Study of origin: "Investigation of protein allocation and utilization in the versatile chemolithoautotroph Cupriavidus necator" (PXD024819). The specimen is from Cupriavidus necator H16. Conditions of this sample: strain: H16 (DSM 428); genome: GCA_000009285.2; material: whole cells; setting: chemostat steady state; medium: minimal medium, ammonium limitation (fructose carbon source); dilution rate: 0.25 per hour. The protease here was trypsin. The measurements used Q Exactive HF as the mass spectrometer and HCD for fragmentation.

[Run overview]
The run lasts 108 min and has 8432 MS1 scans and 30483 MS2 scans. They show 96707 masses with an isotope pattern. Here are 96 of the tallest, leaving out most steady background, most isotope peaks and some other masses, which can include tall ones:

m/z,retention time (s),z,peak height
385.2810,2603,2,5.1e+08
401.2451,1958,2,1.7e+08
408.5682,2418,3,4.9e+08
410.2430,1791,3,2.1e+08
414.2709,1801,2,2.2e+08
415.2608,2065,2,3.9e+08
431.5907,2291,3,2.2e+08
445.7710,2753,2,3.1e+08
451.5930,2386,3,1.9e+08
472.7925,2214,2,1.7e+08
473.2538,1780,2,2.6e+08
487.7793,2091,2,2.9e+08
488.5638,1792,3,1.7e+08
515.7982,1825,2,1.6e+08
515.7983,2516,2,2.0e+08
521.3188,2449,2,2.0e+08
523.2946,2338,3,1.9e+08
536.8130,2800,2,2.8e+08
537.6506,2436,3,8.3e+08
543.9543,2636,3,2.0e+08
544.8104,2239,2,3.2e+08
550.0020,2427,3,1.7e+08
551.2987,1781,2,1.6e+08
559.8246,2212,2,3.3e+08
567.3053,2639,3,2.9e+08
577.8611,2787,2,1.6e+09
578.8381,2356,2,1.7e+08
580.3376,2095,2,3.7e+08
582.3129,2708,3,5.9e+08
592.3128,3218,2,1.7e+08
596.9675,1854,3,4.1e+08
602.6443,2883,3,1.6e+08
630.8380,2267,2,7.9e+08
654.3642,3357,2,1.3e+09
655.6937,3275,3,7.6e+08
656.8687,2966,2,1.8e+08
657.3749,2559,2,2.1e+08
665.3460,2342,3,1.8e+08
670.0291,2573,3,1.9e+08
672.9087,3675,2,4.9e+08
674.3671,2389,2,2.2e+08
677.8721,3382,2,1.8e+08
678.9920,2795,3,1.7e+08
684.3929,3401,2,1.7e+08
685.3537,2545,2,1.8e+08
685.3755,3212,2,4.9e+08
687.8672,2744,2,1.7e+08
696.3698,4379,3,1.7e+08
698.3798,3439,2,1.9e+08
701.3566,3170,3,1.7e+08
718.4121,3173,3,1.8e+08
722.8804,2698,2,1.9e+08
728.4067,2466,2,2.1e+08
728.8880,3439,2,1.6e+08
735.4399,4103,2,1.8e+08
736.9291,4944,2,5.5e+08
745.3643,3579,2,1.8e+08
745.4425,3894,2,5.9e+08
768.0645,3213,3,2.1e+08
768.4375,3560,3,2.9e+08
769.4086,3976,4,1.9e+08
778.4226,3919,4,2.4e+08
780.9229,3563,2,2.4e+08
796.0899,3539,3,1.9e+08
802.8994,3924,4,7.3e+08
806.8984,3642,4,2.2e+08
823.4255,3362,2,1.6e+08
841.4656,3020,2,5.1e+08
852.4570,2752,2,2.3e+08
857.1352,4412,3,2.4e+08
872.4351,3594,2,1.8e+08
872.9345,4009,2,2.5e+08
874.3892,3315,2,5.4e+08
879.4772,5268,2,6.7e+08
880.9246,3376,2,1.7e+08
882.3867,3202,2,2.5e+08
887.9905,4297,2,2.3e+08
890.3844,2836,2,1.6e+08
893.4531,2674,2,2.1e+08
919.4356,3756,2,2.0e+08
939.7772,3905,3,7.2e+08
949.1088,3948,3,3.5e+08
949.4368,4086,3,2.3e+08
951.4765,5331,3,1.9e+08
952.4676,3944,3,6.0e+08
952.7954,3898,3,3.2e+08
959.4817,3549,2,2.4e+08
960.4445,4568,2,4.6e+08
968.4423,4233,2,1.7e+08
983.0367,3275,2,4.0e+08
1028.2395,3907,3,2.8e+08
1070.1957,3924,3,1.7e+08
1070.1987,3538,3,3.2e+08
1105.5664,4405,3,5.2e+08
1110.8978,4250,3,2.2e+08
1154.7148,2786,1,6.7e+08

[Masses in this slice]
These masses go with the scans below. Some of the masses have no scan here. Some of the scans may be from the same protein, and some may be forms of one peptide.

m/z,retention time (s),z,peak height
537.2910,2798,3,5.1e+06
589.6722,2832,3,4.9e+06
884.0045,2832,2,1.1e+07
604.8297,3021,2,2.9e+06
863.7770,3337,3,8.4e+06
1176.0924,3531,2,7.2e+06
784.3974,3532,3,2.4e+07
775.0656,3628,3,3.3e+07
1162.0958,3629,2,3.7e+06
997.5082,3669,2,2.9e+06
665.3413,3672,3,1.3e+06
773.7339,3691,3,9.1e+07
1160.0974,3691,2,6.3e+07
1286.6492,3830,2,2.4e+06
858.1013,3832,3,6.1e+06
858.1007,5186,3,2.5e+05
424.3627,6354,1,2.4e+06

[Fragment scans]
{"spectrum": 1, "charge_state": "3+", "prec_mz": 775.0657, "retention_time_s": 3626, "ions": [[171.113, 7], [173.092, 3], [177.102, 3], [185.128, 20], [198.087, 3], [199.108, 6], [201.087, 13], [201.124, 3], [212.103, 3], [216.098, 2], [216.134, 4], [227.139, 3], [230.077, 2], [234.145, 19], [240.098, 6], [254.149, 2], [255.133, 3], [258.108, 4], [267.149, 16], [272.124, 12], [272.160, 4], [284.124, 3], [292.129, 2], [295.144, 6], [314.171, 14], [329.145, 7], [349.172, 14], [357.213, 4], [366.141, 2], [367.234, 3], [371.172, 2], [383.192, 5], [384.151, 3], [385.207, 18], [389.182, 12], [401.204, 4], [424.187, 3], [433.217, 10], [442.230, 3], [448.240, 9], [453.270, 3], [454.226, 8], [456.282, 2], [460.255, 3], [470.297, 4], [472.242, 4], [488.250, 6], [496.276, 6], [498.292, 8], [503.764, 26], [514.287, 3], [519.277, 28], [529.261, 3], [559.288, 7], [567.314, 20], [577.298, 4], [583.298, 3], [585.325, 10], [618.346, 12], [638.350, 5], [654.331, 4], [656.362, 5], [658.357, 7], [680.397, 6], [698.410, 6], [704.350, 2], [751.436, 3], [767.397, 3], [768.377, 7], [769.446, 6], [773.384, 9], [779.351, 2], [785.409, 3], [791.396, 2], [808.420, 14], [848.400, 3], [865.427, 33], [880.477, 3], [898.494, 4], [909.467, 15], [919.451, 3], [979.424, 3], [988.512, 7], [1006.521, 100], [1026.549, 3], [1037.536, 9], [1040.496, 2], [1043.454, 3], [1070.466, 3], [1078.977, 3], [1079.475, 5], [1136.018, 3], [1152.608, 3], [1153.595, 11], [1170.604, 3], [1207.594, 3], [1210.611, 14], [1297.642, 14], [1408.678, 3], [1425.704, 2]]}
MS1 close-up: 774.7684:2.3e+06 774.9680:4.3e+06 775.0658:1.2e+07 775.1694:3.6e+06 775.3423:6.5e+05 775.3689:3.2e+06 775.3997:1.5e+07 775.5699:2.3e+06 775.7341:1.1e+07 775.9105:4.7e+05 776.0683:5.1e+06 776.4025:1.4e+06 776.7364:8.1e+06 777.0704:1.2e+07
Interpretation: IAEALSLAEQSGFPTW[Trp->Kynurenin]VAVDSK (good, 90%)
From: Small ribosomal subunit protein uS4 (rpsD, Q0K644)
Assigned peaks: 234.145 = y2, 349.172 = y3, 448.240 = y4, 519.277 = y5, 618.346 = y6, 808.420 = y7, 909.467 = y8, 1006.521 = y9, 503.764 = y9++, 1153.595 = y10, 577.298 = y10++, 1210.611 = y11, 1297.642 = y12, 1425.704 = y13, 185.128 = b2, 314.171 = b3, 385.207 = b4, 498.292 = b5, 585.325 = b6, 698.410 = b7, 769.446 = b8, 898.494 = b9, 1026.549 = b10, 1170.604 = b12, 216.134 = y2-H2O, 791.396 = y7-NH3, 988.512 = y9-H2O, 1408.678 = y13-NH3, 704.350 = y13-H2O++, 567.314 = b6-H2O, 680.397 = b7-H2O, 751.436 = b8-H2O, 880.477 = b9-H2O, 357.213 = a4, 470.297 = a5, 171.113 = internal VA, 173.092 = internal AE-CO, 198.087 = internal QS-H2O, 199.108 = internal PT, 201.087 = internal AE, 201.124 = internal LS, 216.098 = internal QS, 240.098 = internal EQ-H2O, 254.149 = internal ALS-H2O, 258.108 = internal EQ, 272.124 = internal AEA, 272.160 = internal ALS, 292.129 = internal TW[Trp->Kynurenin], 329.145 = internal AEQ, 371.172 = internal PTW[Trp->Kynurenin]-H2O, 389.182 = internal PTW[Trp->Kynurenin], 401.204 = internal EALS, 442.230 = internal LAEQ, 460.255 = internal W[Trp->Kynurenin]VAV, 488.250 = internal PTW[Trp->Kynurenin]V, 559.288 = internal PTW[Trp->Kynurenin]VA, 658.357 = internal PTW[Trp->Kynurenin]VAV

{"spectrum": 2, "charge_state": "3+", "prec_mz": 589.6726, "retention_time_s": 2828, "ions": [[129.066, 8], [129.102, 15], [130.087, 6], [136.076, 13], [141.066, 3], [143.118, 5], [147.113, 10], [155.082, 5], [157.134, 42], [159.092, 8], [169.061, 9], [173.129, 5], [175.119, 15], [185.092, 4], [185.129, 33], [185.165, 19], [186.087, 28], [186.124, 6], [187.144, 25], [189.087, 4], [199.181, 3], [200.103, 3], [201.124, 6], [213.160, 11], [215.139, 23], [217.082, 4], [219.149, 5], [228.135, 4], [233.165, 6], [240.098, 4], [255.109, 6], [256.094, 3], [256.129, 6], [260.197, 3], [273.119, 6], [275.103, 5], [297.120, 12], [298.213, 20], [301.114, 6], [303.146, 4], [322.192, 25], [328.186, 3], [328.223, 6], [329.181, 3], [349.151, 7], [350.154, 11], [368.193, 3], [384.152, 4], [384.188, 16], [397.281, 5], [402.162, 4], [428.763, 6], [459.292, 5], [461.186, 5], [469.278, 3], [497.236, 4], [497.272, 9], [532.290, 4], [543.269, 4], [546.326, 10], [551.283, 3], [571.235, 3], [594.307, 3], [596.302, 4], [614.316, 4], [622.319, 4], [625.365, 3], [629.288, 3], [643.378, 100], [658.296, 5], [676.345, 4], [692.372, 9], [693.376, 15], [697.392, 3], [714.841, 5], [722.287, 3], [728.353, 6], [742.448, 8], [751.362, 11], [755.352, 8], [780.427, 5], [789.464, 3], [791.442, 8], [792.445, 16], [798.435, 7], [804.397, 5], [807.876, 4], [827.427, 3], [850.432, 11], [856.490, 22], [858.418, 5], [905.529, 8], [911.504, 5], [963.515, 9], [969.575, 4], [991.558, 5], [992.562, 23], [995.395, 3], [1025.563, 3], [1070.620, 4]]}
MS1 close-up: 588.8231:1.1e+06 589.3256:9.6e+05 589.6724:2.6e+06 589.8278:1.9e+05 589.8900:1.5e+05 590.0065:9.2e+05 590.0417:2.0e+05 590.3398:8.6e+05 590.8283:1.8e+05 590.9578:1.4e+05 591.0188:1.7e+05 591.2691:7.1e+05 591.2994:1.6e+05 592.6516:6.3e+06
Interpretation: AILVN[Deamidated]GQTLNVPSAQIK (good, 95%)
From: Small ribosomal subunit protein uS4 (rpsD, Q0K644)
Assigned peaks: 147.113 = y1, 260.197 = y2, 459.292 = y4, 546.326 = y5, 643.378 = y6, 322.192 = y6++, 742.448 = y7, 856.490 = y8, 969.575 = y9, 1070.620 = y10, 185.129 = b2, 298.213 = b3, 397.281 = b4, 697.392 = b7, 798.435 = b8, 1025.563 = b10, 129.102 = y1-H2O, 130.087 = y1-NH3, 625.365 = y6-H2O, 780.427 = b8-H2O, 157.134 = a2, 256.129 = internal PSA, 301.114 = internal N[Deamidated]GQ, 328.186 = internal LVN[Deamidated], 329.181 = internal TLN, 384.188 = internal PSAQ, 402.162 = internal N[Deamidated]GQT, 497.272 = internal PSAQI

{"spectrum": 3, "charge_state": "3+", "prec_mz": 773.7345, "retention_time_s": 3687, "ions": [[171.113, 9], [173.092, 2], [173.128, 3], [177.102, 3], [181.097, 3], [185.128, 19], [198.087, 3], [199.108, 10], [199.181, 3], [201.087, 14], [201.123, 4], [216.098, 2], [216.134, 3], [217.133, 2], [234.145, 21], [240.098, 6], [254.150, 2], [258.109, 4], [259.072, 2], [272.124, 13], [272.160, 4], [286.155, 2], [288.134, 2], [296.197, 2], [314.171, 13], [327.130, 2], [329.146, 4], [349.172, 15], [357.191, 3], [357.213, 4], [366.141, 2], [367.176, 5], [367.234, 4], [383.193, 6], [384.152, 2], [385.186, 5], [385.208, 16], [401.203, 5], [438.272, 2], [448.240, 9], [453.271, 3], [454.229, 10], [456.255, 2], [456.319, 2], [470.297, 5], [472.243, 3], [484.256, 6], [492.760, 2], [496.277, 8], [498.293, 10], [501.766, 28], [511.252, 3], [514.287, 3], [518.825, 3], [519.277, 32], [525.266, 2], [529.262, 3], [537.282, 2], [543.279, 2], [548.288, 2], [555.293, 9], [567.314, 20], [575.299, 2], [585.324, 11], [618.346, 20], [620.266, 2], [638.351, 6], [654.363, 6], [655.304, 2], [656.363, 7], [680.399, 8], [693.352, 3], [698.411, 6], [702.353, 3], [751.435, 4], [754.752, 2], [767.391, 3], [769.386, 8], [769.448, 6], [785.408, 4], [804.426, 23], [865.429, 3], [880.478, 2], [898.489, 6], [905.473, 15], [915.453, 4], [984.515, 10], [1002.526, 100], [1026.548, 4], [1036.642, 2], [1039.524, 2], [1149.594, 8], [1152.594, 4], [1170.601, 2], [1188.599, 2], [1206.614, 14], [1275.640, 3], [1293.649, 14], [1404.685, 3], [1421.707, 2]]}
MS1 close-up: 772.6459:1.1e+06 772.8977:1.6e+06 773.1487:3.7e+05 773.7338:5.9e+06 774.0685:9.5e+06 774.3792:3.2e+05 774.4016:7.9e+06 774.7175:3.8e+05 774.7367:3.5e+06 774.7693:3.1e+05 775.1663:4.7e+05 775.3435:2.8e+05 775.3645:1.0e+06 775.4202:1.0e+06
Against scan 1, this peptide measures about 3.99 Da lighter. Recurring here: scan 1's b9, b10, b12, y2, y3, y4, y5 and y6. Shifted by that mass, divided by the ion's charge: scan 1's y7 to 804.426, y8 to 905.473, y9 to 1002.526, y9++ to 501.766, y10 to 1149.594.
Interpretation: IAEALSLAEQSGFPTWVAVDSK (firm, 99%)
From: Small ribosomal subunit protein uS4 (rpsD, Q0K644)
Assigned peaks: 234.145 = y2, 349.172 = y3, 448.240 = y4, 519.277 = y5, 618.346 = y6, 804.426 = y7, 905.473 = y8, 1002.526 = y9, 501.766 = y9++, 1149.594 = y10, 575.299 = y10++, 1206.614 = y11, 1293.649 = y12, 1421.707 = y13, 185.128 = b2, 314.171 = b3, 385.208 = b4, 498.293 = b5, 585.324 = b6, 698.411 = b7, 769.448 = b8, 898.489 = b9, 1026.548 = b10, 1170.601 = b12, 216.134 = y2-H2O, 984.515 = y9-H2O, 492.760 = y9-H2O++, 1188.599 = y11-H2O, 1275.640 = y12-H2O, 1404.685 = y13-NH3, 702.353 = y13-H2O++, 567.314 = b6-H2O, 680.399 = b7-H2O, 751.435 = b8-H2O, 880.478 = b9-H2O, 1152.594 = b12-H2O, 357.213 = a4, 470.297 = a5, 171.113 = internal VA, 173.092 = internal AE-CO, 173.128 = internal LS-CO, 181.097 = internal PT-H2O, 198.087 = internal QS-H2O, 199.108 = internal PT, 201.087 = internal AE, 201.123 = internal LS, 216.098 = internal QS, 240.098 = internal EQ-H2O, 254.150 = internal ALS-H2O, 258.109 = internal EQ, 272.124 = internal AEA, 272.160 = internal ALS, 286.155 = internal WV, 288.134 = internal TW, 329.146 = internal AEQ, 357.191 = internal WVA, 367.176 = internal PTW-H2O, 385.186 = internal PTW, 401.203 = internal EALS, 484.256 = internal PTWV, 555.293 = internal PTWVA, 654.363 = internal PTWVAV

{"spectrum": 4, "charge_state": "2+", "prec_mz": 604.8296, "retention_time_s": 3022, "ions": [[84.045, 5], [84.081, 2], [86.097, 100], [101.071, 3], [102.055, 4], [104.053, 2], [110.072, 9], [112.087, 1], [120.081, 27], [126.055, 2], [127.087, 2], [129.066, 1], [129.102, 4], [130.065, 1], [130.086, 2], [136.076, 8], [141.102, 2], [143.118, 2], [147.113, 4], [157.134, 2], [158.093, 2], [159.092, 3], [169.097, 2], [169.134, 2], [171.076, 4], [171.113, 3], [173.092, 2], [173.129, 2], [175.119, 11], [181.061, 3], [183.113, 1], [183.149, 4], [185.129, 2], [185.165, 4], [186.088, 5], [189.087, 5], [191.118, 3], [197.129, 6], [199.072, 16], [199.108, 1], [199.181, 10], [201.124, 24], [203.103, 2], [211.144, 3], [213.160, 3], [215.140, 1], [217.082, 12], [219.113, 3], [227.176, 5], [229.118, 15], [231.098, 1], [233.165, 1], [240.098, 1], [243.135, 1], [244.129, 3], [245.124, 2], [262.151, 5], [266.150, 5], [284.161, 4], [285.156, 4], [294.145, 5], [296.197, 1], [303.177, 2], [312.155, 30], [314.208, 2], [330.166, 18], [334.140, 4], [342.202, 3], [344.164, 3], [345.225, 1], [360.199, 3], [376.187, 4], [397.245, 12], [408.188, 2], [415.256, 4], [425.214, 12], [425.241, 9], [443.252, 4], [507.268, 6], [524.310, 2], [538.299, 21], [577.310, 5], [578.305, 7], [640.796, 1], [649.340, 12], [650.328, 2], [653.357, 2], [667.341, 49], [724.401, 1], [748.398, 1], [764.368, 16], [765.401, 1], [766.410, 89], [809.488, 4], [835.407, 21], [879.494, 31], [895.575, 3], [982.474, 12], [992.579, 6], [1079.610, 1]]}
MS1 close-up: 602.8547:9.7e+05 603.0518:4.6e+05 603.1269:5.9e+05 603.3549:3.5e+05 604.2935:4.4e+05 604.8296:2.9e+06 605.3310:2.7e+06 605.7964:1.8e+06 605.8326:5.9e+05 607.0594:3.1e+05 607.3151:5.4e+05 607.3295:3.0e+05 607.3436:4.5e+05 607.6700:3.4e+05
Interpretation: ESLIVELYSR (firm, 99%)
From: Small ribosomal subunit protein uS4 (rpsD, Q0K644)
Assigned peaks: 175.119 = y1, 262.151 = y2, 425.214 = y3, 538.299 = y4, 667.341 = y5, 766.410 = y6, 879.494 = y7, 992.579 = y8, 1079.610 = y9, 217.082 = b2, 330.166 = b3, 443.252 = b4, 158.093 = y1-NH3, 245.124 = y2-NH3, 408.188 = y3-NH3, 748.398 = y6-H2O, 199.072 = b2-H2O, 312.155 = b3-H2O, 425.241 = b4-H2O, 524.310 = b5-H2O, 653.357 = b6-H2O, 102.055 = a1, 189.087 = a2, 415.256 = a4, 173.129 = internal SL-CO, 183.113 = internal SL-H2O, 185.165 = internal IV-CO, 199.181 = internal LI-CO, 201.124 = internal SL, 213.160 = internal IV, 215.140 = internal EL-CO, 227.176 = internal LI, 229.118 = internal VE, 243.135 = internal EL, 296.197 = internal SLI-H2O, 314.208 = internal SLI, 342.202 = internal IVE, 84.045 = imm. E-H2O, 86.097 = imm. L/I, 112.087 = imm. R-NH3, 136.076 = imm. Y

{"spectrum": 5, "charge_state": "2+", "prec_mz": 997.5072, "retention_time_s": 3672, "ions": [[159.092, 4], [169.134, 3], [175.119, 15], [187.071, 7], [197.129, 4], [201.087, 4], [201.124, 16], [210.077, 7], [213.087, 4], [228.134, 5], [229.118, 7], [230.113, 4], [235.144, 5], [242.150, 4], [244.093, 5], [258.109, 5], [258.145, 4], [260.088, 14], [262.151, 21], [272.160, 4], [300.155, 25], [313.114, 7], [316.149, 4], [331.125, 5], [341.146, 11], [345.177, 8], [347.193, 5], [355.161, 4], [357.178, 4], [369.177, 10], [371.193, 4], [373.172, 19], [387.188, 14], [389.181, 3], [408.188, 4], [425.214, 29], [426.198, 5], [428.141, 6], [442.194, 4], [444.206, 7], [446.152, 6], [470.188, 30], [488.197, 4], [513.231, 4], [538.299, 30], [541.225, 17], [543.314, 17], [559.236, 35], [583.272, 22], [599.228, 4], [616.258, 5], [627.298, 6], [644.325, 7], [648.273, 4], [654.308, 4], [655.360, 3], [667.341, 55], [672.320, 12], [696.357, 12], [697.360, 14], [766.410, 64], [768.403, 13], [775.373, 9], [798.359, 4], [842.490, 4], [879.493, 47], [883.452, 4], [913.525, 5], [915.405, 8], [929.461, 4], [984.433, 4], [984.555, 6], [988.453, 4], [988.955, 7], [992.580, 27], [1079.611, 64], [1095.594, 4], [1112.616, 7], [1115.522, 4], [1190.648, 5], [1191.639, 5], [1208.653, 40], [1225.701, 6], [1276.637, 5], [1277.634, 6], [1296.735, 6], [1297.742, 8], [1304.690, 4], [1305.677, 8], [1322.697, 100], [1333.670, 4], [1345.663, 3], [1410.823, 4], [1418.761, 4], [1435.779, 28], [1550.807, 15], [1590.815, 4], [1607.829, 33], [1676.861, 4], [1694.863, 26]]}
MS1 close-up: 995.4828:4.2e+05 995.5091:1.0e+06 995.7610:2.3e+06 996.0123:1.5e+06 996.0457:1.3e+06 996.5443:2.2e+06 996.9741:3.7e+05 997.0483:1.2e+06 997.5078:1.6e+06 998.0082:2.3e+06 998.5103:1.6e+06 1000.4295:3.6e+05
Relative to scan 4, the neutral mass is about 785.36 Da heavier. Recurring here: scan 4's y2, y3, y4, y5, y6, y7, y8 and y9. Shifted by that mass: that scan's b3 to 1115.522 (b11 here).
Interpretation: ADISGDINESLIVELYSR (firm, 99%)
From: Small ribosomal subunit protein uS4 (rpsD, Q0K644)
Assigned peaks: 175.119 = y1, 262.151 = y2, 425.214 = y3, 538.299 = y4, 667.341 = y5, 766.410 = y6, 879.493 = y7, 992.580 = y8, 1079.611 = y9, 1208.653 = y10, 1322.697 = y11, 1435.779 = y12, 1550.807 = y13, 1607.829 = y14, 1694.863 = y15, 187.071 = b2, 300.155 = b3, 387.188 = b4, 444.206 = b5, 559.236 = b6, 672.320 = b7, 915.405 = b9, 1115.522 = b11, 408.188 = y3-NH3, 1190.648 = y10-H2O, 1304.690 = y11-H2O, 1305.677 = y11-NH3, 1418.761 = y12-NH3, 1590.815 = y14-NH3, 1676.861 = y15-H2O, 369.177 = b4-H2O, 426.198 = b5-H2O, 541.225 = b6-H2O, 654.308 = b7-H2O, 984.433 = b10-H2O, 272.160 = a3, 644.325 = a7, 201.124 = internal IS, 228.134 = internal IN, 229.118 = internal DI, 244.093 = internal NE, 258.145 = internal ISG, 260.088 = internal SGD, 313.114 = internal NES-H2O, 316.149 = internal DIS, 331.125 = internal NES, 357.178 = internal INE, 373.172 = internal DISG

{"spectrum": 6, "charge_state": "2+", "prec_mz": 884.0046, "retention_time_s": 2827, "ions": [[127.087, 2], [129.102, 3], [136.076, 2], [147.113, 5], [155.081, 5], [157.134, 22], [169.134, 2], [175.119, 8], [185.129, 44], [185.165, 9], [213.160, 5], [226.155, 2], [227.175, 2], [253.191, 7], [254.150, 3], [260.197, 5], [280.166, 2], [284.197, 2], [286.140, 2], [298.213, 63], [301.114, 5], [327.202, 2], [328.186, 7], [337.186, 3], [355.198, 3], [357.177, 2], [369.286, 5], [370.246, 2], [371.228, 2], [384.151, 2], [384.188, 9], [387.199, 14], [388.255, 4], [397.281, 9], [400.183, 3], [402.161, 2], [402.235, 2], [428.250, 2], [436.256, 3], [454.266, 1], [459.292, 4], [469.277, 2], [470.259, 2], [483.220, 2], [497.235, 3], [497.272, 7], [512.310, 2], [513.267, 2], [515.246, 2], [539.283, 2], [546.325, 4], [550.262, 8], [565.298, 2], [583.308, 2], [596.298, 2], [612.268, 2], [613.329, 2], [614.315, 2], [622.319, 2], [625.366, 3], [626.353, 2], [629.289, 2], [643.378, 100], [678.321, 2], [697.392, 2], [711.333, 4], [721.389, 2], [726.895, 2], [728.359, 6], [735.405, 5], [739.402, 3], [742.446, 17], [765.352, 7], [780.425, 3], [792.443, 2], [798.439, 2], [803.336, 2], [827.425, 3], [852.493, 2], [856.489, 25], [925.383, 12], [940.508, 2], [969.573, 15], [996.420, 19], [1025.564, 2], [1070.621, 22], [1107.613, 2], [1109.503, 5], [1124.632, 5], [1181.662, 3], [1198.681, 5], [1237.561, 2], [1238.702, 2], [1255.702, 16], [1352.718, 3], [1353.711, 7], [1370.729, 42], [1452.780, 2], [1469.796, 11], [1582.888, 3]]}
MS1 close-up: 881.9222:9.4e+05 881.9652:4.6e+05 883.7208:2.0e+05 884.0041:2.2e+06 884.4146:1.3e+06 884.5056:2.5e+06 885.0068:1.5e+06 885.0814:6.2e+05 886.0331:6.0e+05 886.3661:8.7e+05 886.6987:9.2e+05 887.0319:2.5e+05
The same neutral mass as scan 2, in a different charge state and at about the same time. The peaks in common include that scan's y2, y4, y5, y6, y7, y8, y9 and y10.
Interpretation: AILVN[Deamidated]GQTLNVPSAQIK (firm, 99%)
From: Small ribosomal subunit protein uS4 (rpsD, Q0K644)
Assigned peaks: 147.113 = y1, 260.197 = y2, 388.255 = y3, 459.292 = y4, 546.325 = y5, 643.378 = y6, 742.446 = y7, 856.489 = y8, 969.573 = y9, 1070.621 = y10, 1198.681 = y11, 1255.702 = y12, 1370.729 = y13, 1469.796 = y14, 735.405 = y14++, 1582.888 = y15, 185.129 = b2, 298.213 = b3, 397.281 = b4, 512.310 = b5, 697.392 = b7, 798.439 = b8, 1025.564 = b10, 1124.632 = b11, 129.102 = y1-H2O, 370.246 = y3-H2O, 371.228 = y3-NH3, 625.366 = y6-H2O, 626.353 = y6-NH3, 1181.662 = y11-NH3, 1352.718 = y13-H2O, 1353.711 = y13-NH3, 1452.780 = y14-NH3, 726.895 = y14-NH3++, 780.425 = b8-H2O, 1107.613 = b11-NH3, 157.134 = a2, 369.286 = a4, 185.165 = internal LV-CO, 213.160 = internal LV, 227.175 = internal IL, 301.114 = internal N[Deamidated]GQ, 327.202 = internal LNV, 328.186 = internal LVN[Deamidated], 355.198 = internal VPSA, 384.188 = internal PSAQ, 400.183 = internal VN[Deamidated]GQ, 402.161 = internal N[Deamidated]GQT, 428.250 = internal TLNV, 497.272 = internal PSAQI

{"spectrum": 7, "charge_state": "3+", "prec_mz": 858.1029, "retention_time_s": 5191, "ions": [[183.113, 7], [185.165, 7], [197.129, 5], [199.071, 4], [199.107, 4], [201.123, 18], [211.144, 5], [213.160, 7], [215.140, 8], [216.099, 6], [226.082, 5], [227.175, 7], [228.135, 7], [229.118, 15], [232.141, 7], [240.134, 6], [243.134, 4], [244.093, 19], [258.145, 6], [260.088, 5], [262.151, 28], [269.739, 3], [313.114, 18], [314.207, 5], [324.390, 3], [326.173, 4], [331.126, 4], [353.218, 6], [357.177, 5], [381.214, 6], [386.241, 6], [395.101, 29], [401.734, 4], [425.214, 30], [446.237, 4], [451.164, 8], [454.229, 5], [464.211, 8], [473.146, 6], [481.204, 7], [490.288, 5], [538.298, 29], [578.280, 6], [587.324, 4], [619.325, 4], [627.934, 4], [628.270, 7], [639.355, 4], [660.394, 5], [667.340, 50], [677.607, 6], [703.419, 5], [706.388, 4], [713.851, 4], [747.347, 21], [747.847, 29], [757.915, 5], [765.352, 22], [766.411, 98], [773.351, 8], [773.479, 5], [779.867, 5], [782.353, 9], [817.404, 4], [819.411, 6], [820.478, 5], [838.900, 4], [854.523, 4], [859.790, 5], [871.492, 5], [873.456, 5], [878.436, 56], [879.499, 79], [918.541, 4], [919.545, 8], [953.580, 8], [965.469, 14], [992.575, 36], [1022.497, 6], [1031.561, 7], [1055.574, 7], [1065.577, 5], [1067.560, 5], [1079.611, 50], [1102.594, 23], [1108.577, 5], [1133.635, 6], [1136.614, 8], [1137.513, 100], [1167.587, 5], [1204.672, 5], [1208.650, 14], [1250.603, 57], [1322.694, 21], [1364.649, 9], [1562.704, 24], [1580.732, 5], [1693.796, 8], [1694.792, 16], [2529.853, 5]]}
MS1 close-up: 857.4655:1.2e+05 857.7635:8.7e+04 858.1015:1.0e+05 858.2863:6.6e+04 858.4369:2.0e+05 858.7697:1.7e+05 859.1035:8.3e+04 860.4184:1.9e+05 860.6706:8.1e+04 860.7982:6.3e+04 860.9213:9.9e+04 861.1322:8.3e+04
Against scan 5, the neutral mass is about 578.29 Da heavier. The peaks in common include scan 5's y4, y5, y6, y7, y8, y9, y10 and y11. Moved by the same mass: that scan's b2 to 765.352 (b7 here), b3 to 878.436 (b8 here), b4 to 965.469 (b9 here), b5 to 1022.497 (b10 here), b6 to 1137.513 (b11 here).
Interpretation: [Gln->pyro-Glu]-QVPDRADISGDINESLIVELYSR (firm, 99%)
From: Small ribosomal subunit protein uS4 (rpsD, Q0K644)
Assigned peaks: 262.151 = y2, 425.214 = y3, 538.298 = y4, 667.340 = y5, 766.411 = y6, 879.499 = y7, 992.575 = y8, 1079.611 = y9, 1208.650 = y10, 1322.694 = y11, 765.352 = b7, 878.436 = b8, 965.469 = b9, 1022.497 = b10, 1137.513 = b11, 1250.603 = b12, 1364.649 = b13, 747.347 = b14++, 1580.732 = b15, 1693.796 = b16, 1562.704 = b15-H2O, 782.353 = b15-NH3++, 838.900 = b16-NH3++, 183.113 = a2, 185.165 = internal IV-CO, 197.129 = internal VP, 201.123 = internal IS, 213.160 = internal IV, 215.140 = internal EL-CO, 216.099 = internal NE-CO, 226.082 = internal NE-H2O, 227.175 = internal LI, 228.135 = internal IN, 229.118 = internal DI, 240.134 = internal ISG-H2O, 243.134 = internal EL, 244.093 = internal NE, 258.145 = internal ISG, 260.088 = internal SGD, 313.114 = internal NES-H2O, 314.207 = internal SLI, 331.126 = internal NES, 357.177 = internal INE, 747.847 = b14++ iso1, 1694.792 = b16 iso1

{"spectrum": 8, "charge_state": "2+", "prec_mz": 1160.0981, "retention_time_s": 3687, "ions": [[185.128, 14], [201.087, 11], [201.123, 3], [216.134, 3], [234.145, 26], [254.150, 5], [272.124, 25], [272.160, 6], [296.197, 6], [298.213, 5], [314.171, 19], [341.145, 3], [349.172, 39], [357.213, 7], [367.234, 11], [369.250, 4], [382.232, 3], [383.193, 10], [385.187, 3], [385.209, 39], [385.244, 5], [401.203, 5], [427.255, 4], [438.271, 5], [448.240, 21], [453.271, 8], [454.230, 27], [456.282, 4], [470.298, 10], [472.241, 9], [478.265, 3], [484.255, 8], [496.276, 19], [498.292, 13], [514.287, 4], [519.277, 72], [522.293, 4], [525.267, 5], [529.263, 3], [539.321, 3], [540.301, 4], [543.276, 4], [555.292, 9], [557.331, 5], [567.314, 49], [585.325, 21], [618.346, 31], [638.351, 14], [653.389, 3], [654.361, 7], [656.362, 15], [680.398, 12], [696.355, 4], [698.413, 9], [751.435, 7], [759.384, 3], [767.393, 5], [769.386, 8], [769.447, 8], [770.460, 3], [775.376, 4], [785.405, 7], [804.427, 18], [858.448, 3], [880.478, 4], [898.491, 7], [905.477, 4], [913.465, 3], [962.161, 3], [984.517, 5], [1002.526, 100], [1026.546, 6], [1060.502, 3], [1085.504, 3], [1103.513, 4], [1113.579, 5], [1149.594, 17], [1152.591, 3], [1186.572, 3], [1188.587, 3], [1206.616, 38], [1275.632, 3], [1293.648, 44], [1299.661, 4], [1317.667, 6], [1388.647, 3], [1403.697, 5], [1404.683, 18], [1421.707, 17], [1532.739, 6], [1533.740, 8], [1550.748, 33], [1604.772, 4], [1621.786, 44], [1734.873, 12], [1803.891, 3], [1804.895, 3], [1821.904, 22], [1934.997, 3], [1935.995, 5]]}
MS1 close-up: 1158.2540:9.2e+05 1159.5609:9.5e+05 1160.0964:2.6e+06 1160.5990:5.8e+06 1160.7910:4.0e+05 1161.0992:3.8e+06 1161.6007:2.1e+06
The same neutral mass as scan 3, in a different charge state and at about the same time. The peaks in common include scan 3's y6, y7, y8, y9, y10, y11, y12 and y13.
Interpretation: IAEALSLAEQSGFPTWVAVDSK (firm, 99%)
From: Small ribosomal subunit protein uS4 (rpsD, Q0K644)
Assigned peaks: 234.145 = y2, 349.172 = y3, 448.240 = y4, 519.277 = y5, 618.346 = y6, 804.427 = y7, 905.477 = y8, 1002.526 = y9, 1149.594 = y10, 1206.616 = y11, 1293.648 = y12, 1421.707 = y13, 1550.748 = y14, 1621.786 = y15, 1734.873 = y16, 1821.904 = y17, 1934.997 = y18, 185.128 = b2, 314.171 = b3, 385.209 = b4, 498.292 = b5, 585.325 = b6, 698.413 = b7, 769.447 = b8, 898.491 = b9, 1026.546 = b10, 1113.579 = b11, 1317.667 = b13, 216.134 = y2-H2O, 984.517 = y9-H2O, 1275.632 = y12-H2O, 1403.697 = y13-H2O, 1404.683 = y13-NH3, 1532.739 = y14-H2O, 1604.772 = y15-NH3, 1803.891 = y17-H2O, 567.314 = b6-H2O, 680.398 = b7-H2O, 751.435 = b8-H2O, 880.478 = b9-H2O, 1152.591 = b12-H2O, 1299.661 = b13-H2O, 357.213 = a4, 470.298 = a5, 557.331 = a6, 201.087 = internal AE, 201.123 = internal LS, 254.150 = internal ALS-H2O, 272.124 = internal AEA, 272.160 = internal ALS, 385.187 = internal PTW, 385.244 = internal ALSL, 401.203 = internal EALS, 484.255 = internal PTWV, 555.292 = internal PTWVA, 654.361 = internal PTWVAV, 1533.740 = y14-H2O iso1, 1804.895 = y17-H2O iso1, 1935.995 = y18 iso1

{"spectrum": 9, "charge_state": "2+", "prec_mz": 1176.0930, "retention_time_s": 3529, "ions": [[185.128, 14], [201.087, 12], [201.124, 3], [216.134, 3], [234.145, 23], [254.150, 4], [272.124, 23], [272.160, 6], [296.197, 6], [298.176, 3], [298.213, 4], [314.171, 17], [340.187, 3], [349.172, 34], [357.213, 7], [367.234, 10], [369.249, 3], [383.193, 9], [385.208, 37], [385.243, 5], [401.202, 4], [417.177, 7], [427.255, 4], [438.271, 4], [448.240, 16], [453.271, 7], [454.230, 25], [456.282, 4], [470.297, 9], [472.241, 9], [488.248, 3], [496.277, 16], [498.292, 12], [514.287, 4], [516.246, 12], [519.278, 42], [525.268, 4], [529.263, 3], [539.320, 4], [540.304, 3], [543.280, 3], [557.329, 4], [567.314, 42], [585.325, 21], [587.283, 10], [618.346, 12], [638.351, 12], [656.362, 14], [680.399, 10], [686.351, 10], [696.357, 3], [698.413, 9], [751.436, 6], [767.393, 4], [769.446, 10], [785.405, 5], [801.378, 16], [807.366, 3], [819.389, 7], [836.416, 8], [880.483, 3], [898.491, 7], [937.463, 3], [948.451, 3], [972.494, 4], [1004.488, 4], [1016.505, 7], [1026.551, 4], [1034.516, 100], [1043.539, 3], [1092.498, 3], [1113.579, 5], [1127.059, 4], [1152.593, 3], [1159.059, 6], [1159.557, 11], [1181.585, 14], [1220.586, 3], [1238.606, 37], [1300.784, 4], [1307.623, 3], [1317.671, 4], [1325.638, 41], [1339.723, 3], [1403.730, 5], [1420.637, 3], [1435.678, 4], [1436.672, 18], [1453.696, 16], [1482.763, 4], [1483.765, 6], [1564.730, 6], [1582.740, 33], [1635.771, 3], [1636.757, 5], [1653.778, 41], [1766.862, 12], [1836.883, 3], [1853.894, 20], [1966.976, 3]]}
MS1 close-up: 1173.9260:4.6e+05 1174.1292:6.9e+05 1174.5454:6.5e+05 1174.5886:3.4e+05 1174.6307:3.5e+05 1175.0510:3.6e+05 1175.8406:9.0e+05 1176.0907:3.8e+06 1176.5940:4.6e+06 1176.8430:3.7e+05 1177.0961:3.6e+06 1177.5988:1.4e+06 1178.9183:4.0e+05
Against scan 3, this peptide measures about 31.99 Da heavier. The peaks in common include that scan's b8, b9, b10, y2, y3, y4, y5 and y6. Moved by the same mass: scan 3's y7 to 836.416, y8 to 937.463, y9 to 1034.516, y10 to 1181.585, y11 to 1238.606.
Interpretation: IAEALSLAEQSGFPTW[Dioxidation]VAVDSK (good, 90%)
From: Small ribosomal subunit protein uS4 (rpsD, Q0K644)
Assigned peaks: 234.145 = y2, 349.172 = y3, 448.240 = y4, 519.278 = y5, 618.346 = y6, 836.416 = y7, 937.463 = y8, 1034.516 = y9, 1181.585 = y10, 1238.606 = y11, 1325.638 = y12, 1453.696 = y13, 1582.740 = y14, 1653.778 = y15, 1766.862 = y16, 1853.894 = y17, 1966.976 = y18, 185.128 = b2, 314.171 = b3, 385.208 = b4, 498.292 = b5, 585.325 = b6, 698.413 = b7, 769.446 = b8, 898.491 = b9, 1026.551 = b10, 1113.579 = b11, 1317.671 = b13, 216.134 = y2-H2O, 819.389 = y7-NH3, 1016.505 = y9-H2O, 1220.586 = y11-H2O, 1307.623 = y12-H2O, 1435.678 = y13-H2O, 1436.672 = y13-NH3, 1564.730 = y14-H2O, 1635.771 = y15-H2O, 1636.757 = y15-NH3, 567.314 = b6-H2O, 680.399 = b7-H2O, 751.436 = b8-H2O, 880.483 = b9-H2O, 1152.593 = b12-H2O, 357.213 = a4, 470.297 = a5, 557.329 = a6, 201.087 = internal AE, 201.124 = internal LS, 254.150 = internal ALS-H2O, 272.124 = internal AEA, 272.160 = internal ALS, 385.243 = internal ALSL, 401.202 = internal EALS, 417.177 = internal PTW[Dioxidation], 488.248 = internal W[Dioxidation]VAV, 516.246 = internal PTW[Dioxidation]V, 587.283 = internal PTW[Dioxidation]VA, 686.351 = internal PTW[Dioxidation]VAV

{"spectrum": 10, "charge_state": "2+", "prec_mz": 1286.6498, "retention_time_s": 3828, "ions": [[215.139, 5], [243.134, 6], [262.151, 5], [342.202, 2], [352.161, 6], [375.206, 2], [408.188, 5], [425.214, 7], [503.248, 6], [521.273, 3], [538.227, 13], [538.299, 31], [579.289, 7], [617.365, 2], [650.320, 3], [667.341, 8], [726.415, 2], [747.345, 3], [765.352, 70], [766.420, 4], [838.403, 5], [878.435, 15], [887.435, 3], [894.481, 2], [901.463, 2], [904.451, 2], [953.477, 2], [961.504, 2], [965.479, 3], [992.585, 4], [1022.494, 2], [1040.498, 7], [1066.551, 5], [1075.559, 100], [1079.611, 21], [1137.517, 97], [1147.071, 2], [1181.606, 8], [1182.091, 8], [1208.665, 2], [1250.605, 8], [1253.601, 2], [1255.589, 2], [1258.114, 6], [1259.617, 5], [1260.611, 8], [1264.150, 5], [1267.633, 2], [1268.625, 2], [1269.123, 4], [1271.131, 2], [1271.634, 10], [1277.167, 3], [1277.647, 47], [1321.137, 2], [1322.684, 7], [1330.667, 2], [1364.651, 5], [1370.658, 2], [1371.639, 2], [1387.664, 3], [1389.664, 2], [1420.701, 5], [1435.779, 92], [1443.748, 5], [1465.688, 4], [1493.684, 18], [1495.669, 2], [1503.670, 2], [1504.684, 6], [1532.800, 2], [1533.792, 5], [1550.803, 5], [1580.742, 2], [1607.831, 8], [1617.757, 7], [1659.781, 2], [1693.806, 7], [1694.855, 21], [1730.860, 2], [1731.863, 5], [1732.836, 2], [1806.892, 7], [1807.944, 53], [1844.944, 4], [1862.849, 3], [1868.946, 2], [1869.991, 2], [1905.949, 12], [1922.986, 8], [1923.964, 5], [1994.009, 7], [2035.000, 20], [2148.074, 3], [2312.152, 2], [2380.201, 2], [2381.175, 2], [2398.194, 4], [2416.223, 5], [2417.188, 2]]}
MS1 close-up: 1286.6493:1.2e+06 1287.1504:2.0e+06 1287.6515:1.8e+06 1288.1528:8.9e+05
Same neutral mass as scan 7, at another charge, but 23 min earlier. The peaks in common include scan 7's y3, y4, y5, y6, y8, y9, y10 and y11.
Interpretation: [Gln->pyro-Glu]-QVPDRADISGDINESLIVELYSR (firm, 99%)
From: Small ribosomal subunit protein uS4 (rpsD, Q0K644)
Assigned peaks: 262.151 = y2, 425.214 = y3, 538.299 = y4, 667.341 = y5, 766.420 = y6, 992.585 = y8, 1079.611 = y9, 1208.665 = y10, 1322.684 = y11, 1435.779 = y12, 1550.803 = y13, 1607.831 = y14, 1694.855 = y15, 1807.944 = y16, 1922.986 = y17, 1994.009 = y18, 1075.559 = y19++, 1181.606 = y21++, 579.289 = b5, 650.320 = b6, 765.352 = b7, 878.435 = b8, 965.479 = b9, 1022.494 = b10, 1137.517 = b11, 1250.605 = b12, 1364.651 = b13, 1493.684 = b14, 747.345 = b14++, 1580.742 = b15, 1693.806 = b16, 1806.892 = b17, 1905.949 = b18, 953.477 = b18++, 2035.000 = b19, 2148.074 = b20, 2398.194 = b22, 408.188 = y3-NH3, 521.273 = y4-NH3, 1532.800 = y13-H2O, 1533.792 = y13-NH3, 1066.551 = y19-H2O++, 838.403 = b16-H2O++, 1147.071 = b21-H2O++, 2380.201 = b22-H2O, 2381.175 = b22-NH3, 1465.688 = a14, 1277.647 = precursor-H2O++, 215.139 = internal EL-CO, 243.134 = internal EL, 342.202 = internal IVE

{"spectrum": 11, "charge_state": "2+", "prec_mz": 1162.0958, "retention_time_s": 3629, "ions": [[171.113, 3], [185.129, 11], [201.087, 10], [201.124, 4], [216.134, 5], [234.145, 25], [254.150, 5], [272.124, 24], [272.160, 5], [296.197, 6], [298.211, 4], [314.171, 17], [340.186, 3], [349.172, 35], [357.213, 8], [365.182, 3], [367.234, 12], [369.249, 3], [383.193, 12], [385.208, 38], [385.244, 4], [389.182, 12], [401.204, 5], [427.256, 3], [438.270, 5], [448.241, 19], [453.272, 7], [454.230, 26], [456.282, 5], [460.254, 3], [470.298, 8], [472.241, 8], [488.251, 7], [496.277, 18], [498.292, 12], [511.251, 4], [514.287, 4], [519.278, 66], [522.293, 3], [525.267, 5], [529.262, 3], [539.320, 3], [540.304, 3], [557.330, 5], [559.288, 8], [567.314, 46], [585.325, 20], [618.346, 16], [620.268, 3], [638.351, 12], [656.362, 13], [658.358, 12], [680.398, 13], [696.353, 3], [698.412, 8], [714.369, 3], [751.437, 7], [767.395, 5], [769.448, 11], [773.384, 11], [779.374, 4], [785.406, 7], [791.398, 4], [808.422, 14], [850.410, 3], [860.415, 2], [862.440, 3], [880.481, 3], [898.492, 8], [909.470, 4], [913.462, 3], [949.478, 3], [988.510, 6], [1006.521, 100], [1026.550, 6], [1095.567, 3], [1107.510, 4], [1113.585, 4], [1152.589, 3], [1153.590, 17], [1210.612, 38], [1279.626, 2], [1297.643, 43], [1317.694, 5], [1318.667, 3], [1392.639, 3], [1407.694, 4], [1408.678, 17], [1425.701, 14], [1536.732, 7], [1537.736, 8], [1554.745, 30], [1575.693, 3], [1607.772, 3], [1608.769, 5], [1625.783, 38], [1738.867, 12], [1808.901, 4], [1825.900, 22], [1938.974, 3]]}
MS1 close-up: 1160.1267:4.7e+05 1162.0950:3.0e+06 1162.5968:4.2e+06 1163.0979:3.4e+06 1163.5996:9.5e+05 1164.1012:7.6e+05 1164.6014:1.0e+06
The same neutral mass as scan 1, at another charge and at about the same time. The peaks in common include that scan's y6, y7, y8, y9, y10, y11, y12 and y13.
Interpretation: IAEALSLAEQSGFPTW[Trp->Kynurenin]VAVDSK (good, 90%)
From: Small ribosomal subunit protein uS4 (rpsD, Q0K644)
Assigned peaks: 234.145 = y2, 349.172 = y3, 448.241 = y4, 519.278 = y5, 618.346 = y6, 808.422 = y7, 909.470 = y8, 1006.521 = y9, 1153.590 = y10, 1210.612 = y11, 1297.643 = y12, 1425.701 = y13, 1554.745 = y14, 1625.783 = y15, 1738.867 = y16, 1825.900 = y17, 1938.974 = y18, 185.129 = b2, 314.171 = b3, 385.208 = b4, 498.292 = b5, 585.325 = b6, 698.412 = b7, 769.448 = b8, 898.492 = b9, 1026.550 = b10, 1113.585 = b11, 216.134 = y2-H2O, 791.398 = y7-NH3, 988.510 = y9-H2O, 1279.626 = y12-H2O, 1407.694 = y13-H2O, 1408.678 = y13-NH3, 1536.732 = y14-H2O, 1607.772 = y15-H2O, 1608.769 = y15-NH3, 567.314 = b6-H2O, 680.398 = b7-H2O, 751.437 = b8-H2O, 880.481 = b9-H2O, 1095.567 = b11-H2O, 1152.589 = b12-H2O, 357.213 = a4, 470.298 = a5, 557.330 = a6, 171.113 = internal VA, 201.087 = internal AE, 201.124 = internal LS, 254.150 = internal ALS-H2O, 272.124 = internal AEA, 272.160 = internal ALS, 385.244 = internal ALSL, 389.182 = internal PTW[Trp->Kynurenin], 401.204 = internal EALS, 460.254 = internal W[Trp->Kynurenin]VAV, 488.251 = internal PTW[Trp->Kynurenin]V, 559.288 = internal PTW[Trp->Kynurenin]VA, 658.358 = internal PTW[Trp->Kynurenin]VAV, 1537.736 = y14-H2O iso1

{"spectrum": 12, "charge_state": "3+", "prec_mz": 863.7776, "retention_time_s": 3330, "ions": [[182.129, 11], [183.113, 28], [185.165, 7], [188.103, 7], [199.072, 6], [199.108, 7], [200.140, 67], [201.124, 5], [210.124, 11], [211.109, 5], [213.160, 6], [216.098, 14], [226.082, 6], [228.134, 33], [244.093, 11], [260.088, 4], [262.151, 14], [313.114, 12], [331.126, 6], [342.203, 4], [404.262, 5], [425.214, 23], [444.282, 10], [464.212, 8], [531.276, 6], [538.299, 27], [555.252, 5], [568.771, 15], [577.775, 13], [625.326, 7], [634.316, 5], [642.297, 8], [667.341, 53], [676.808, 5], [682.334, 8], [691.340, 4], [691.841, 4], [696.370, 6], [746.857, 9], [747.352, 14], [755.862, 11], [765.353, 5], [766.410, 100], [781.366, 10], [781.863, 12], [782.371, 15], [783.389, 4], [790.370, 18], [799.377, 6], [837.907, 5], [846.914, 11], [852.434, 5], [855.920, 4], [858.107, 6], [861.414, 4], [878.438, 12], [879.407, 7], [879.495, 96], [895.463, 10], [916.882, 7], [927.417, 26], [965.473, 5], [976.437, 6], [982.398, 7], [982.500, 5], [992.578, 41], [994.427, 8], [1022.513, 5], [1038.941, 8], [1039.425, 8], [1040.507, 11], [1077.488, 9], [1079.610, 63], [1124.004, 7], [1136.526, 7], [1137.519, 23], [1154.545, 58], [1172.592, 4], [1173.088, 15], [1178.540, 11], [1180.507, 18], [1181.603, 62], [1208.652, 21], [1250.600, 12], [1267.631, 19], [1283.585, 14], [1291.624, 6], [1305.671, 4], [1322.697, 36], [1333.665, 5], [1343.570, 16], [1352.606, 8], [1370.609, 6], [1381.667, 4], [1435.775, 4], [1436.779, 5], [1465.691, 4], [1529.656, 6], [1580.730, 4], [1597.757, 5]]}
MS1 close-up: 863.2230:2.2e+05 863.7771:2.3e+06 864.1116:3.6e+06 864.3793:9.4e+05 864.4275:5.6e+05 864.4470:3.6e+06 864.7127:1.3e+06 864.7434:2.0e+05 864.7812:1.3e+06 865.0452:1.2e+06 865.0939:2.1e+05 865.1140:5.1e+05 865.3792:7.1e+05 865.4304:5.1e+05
Against scan 7, the neutral mass is about 17.02 Da heavier. Recurring here: that scan's y3, y4, y6, y7, y8, y9, y10 and y11. Moved by the same mass: that scan's b8 to 895.463, b9 to 982.500, b11 to 1154.545, b12 to 1267.631, b13 to 1381.667.
Interpretation: QVPDRADISGDINESLIVELYSR (firm, 99%)
From: Small ribosomal subunit protein uS4 (rpsD, Q0K644)
Assigned peaks: 262.151 = y2, 425.214 = y3, 538.299 = y4, 766.410 = y6, 879.495 = y7, 992.578 = y8, 1079.610 = y9, 1208.652 = y10, 1322.697 = y11, 1435.775 = y12, 1181.603 = y21++, 228.134 = b2, 895.463 = b8, 982.500 = b9, 1154.545 = b11, 577.775 = b11++, 1267.631 = b12, 634.316 = b12++, 1381.667 = b13, 691.340 = b13++, 755.862 = b14++, 1597.757 = b15, 799.377 = b15++, 855.920 = b16++, 1305.671 = y11-NH3, 1172.592 = y21-H2O++, 1173.088 = y21-NH3++, 210.124 = b2-H2O, 211.109 = b2-NH3, 765.353 = b7-NH3, 878.438 = b8-NH3, 965.473 = b9-NH3, 1136.526 = b11-H2O, 1137.519 = b11-NH3, 568.771 = b11-H2O++, 1250.600 = b12-NH3, 682.334 = b13-H2O++, 746.857 = b14-H2O++, 747.352 = b14-NH3++, 1580.730 = b15-NH3, 790.370 = b15-H2O++, 846.914 = b16-H2O++, 200.140 = a2, 858.107 = precursor-NH3+++, 183.113 = internal IS-H2O, 185.165 = internal IV-CO, 201.124 = internal IS, 213.160 = internal IV, 216.098 = internal NE-CO, 226.082 = internal NE-H2O, 244.093 = internal NE, 260.088 = internal SGD, 313.114 = internal NES-H2O, 331.126 = internal NES, 342.203 = internal IVE, 555.252 = internal PDRAD, 691.841 = b13++ iso1, 1436.779 = y12 iso1

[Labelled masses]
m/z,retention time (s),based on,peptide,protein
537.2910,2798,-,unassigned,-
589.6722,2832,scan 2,AILVN[Deamidated]GQTLNVPSAQIK,rpsD
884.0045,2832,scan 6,AILVN[Deamidated]GQTLNVPSAQIK,rpsD
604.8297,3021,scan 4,ESLIVELYSR,rpsD
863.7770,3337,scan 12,QVPDRADISGDINESLIVELYSR,rpsD
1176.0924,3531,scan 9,IAEALSLAEQSGFPTW[Dioxidation]VAVDSK,rpsD
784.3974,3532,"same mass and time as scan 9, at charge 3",IAEALSLAEQSGFPTW[Dioxidation]VAVDSK,rpsD
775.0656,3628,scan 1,IAEALSLAEQSGFPTW[Trp->Kynurenin]VAVDSK,rpsD
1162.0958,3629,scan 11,IAEALSLAEQSGFPTW[Trp->Kynurenin]VAVDSK,rpsD
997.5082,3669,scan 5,ADISGDINESLIVELYSR,rpsD
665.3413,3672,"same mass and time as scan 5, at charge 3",ADISGDINESLIVELYSR,rpsD
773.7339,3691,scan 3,IAEALSLAEQSGFPTWVAVDSK,rpsD
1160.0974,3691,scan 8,IAEALSLAEQSGFPTWVAVDSK,rpsD
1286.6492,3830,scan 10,[Gln->pyro-Glu]-QVPDRADISGDINESLIVELYSR,rpsD
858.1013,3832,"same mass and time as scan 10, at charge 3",[Gln->pyro-Glu]-QVPDRADISGDINESLIVELYSR,rpsD
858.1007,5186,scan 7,[Gln->pyro-Glu]-QVPDRADISGDINESLIVELYSR,rpsD
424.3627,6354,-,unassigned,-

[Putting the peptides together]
- Scans 1, 2, 3, 4, 5, 6, 7, 8, 9, 10, 11 and 12: 5 peptides of Small ribosomal subunit protein uS4 (rpsD, Q0K644). These scans cover residues 123-139, 156-177 and 185-207 of its 207 residues.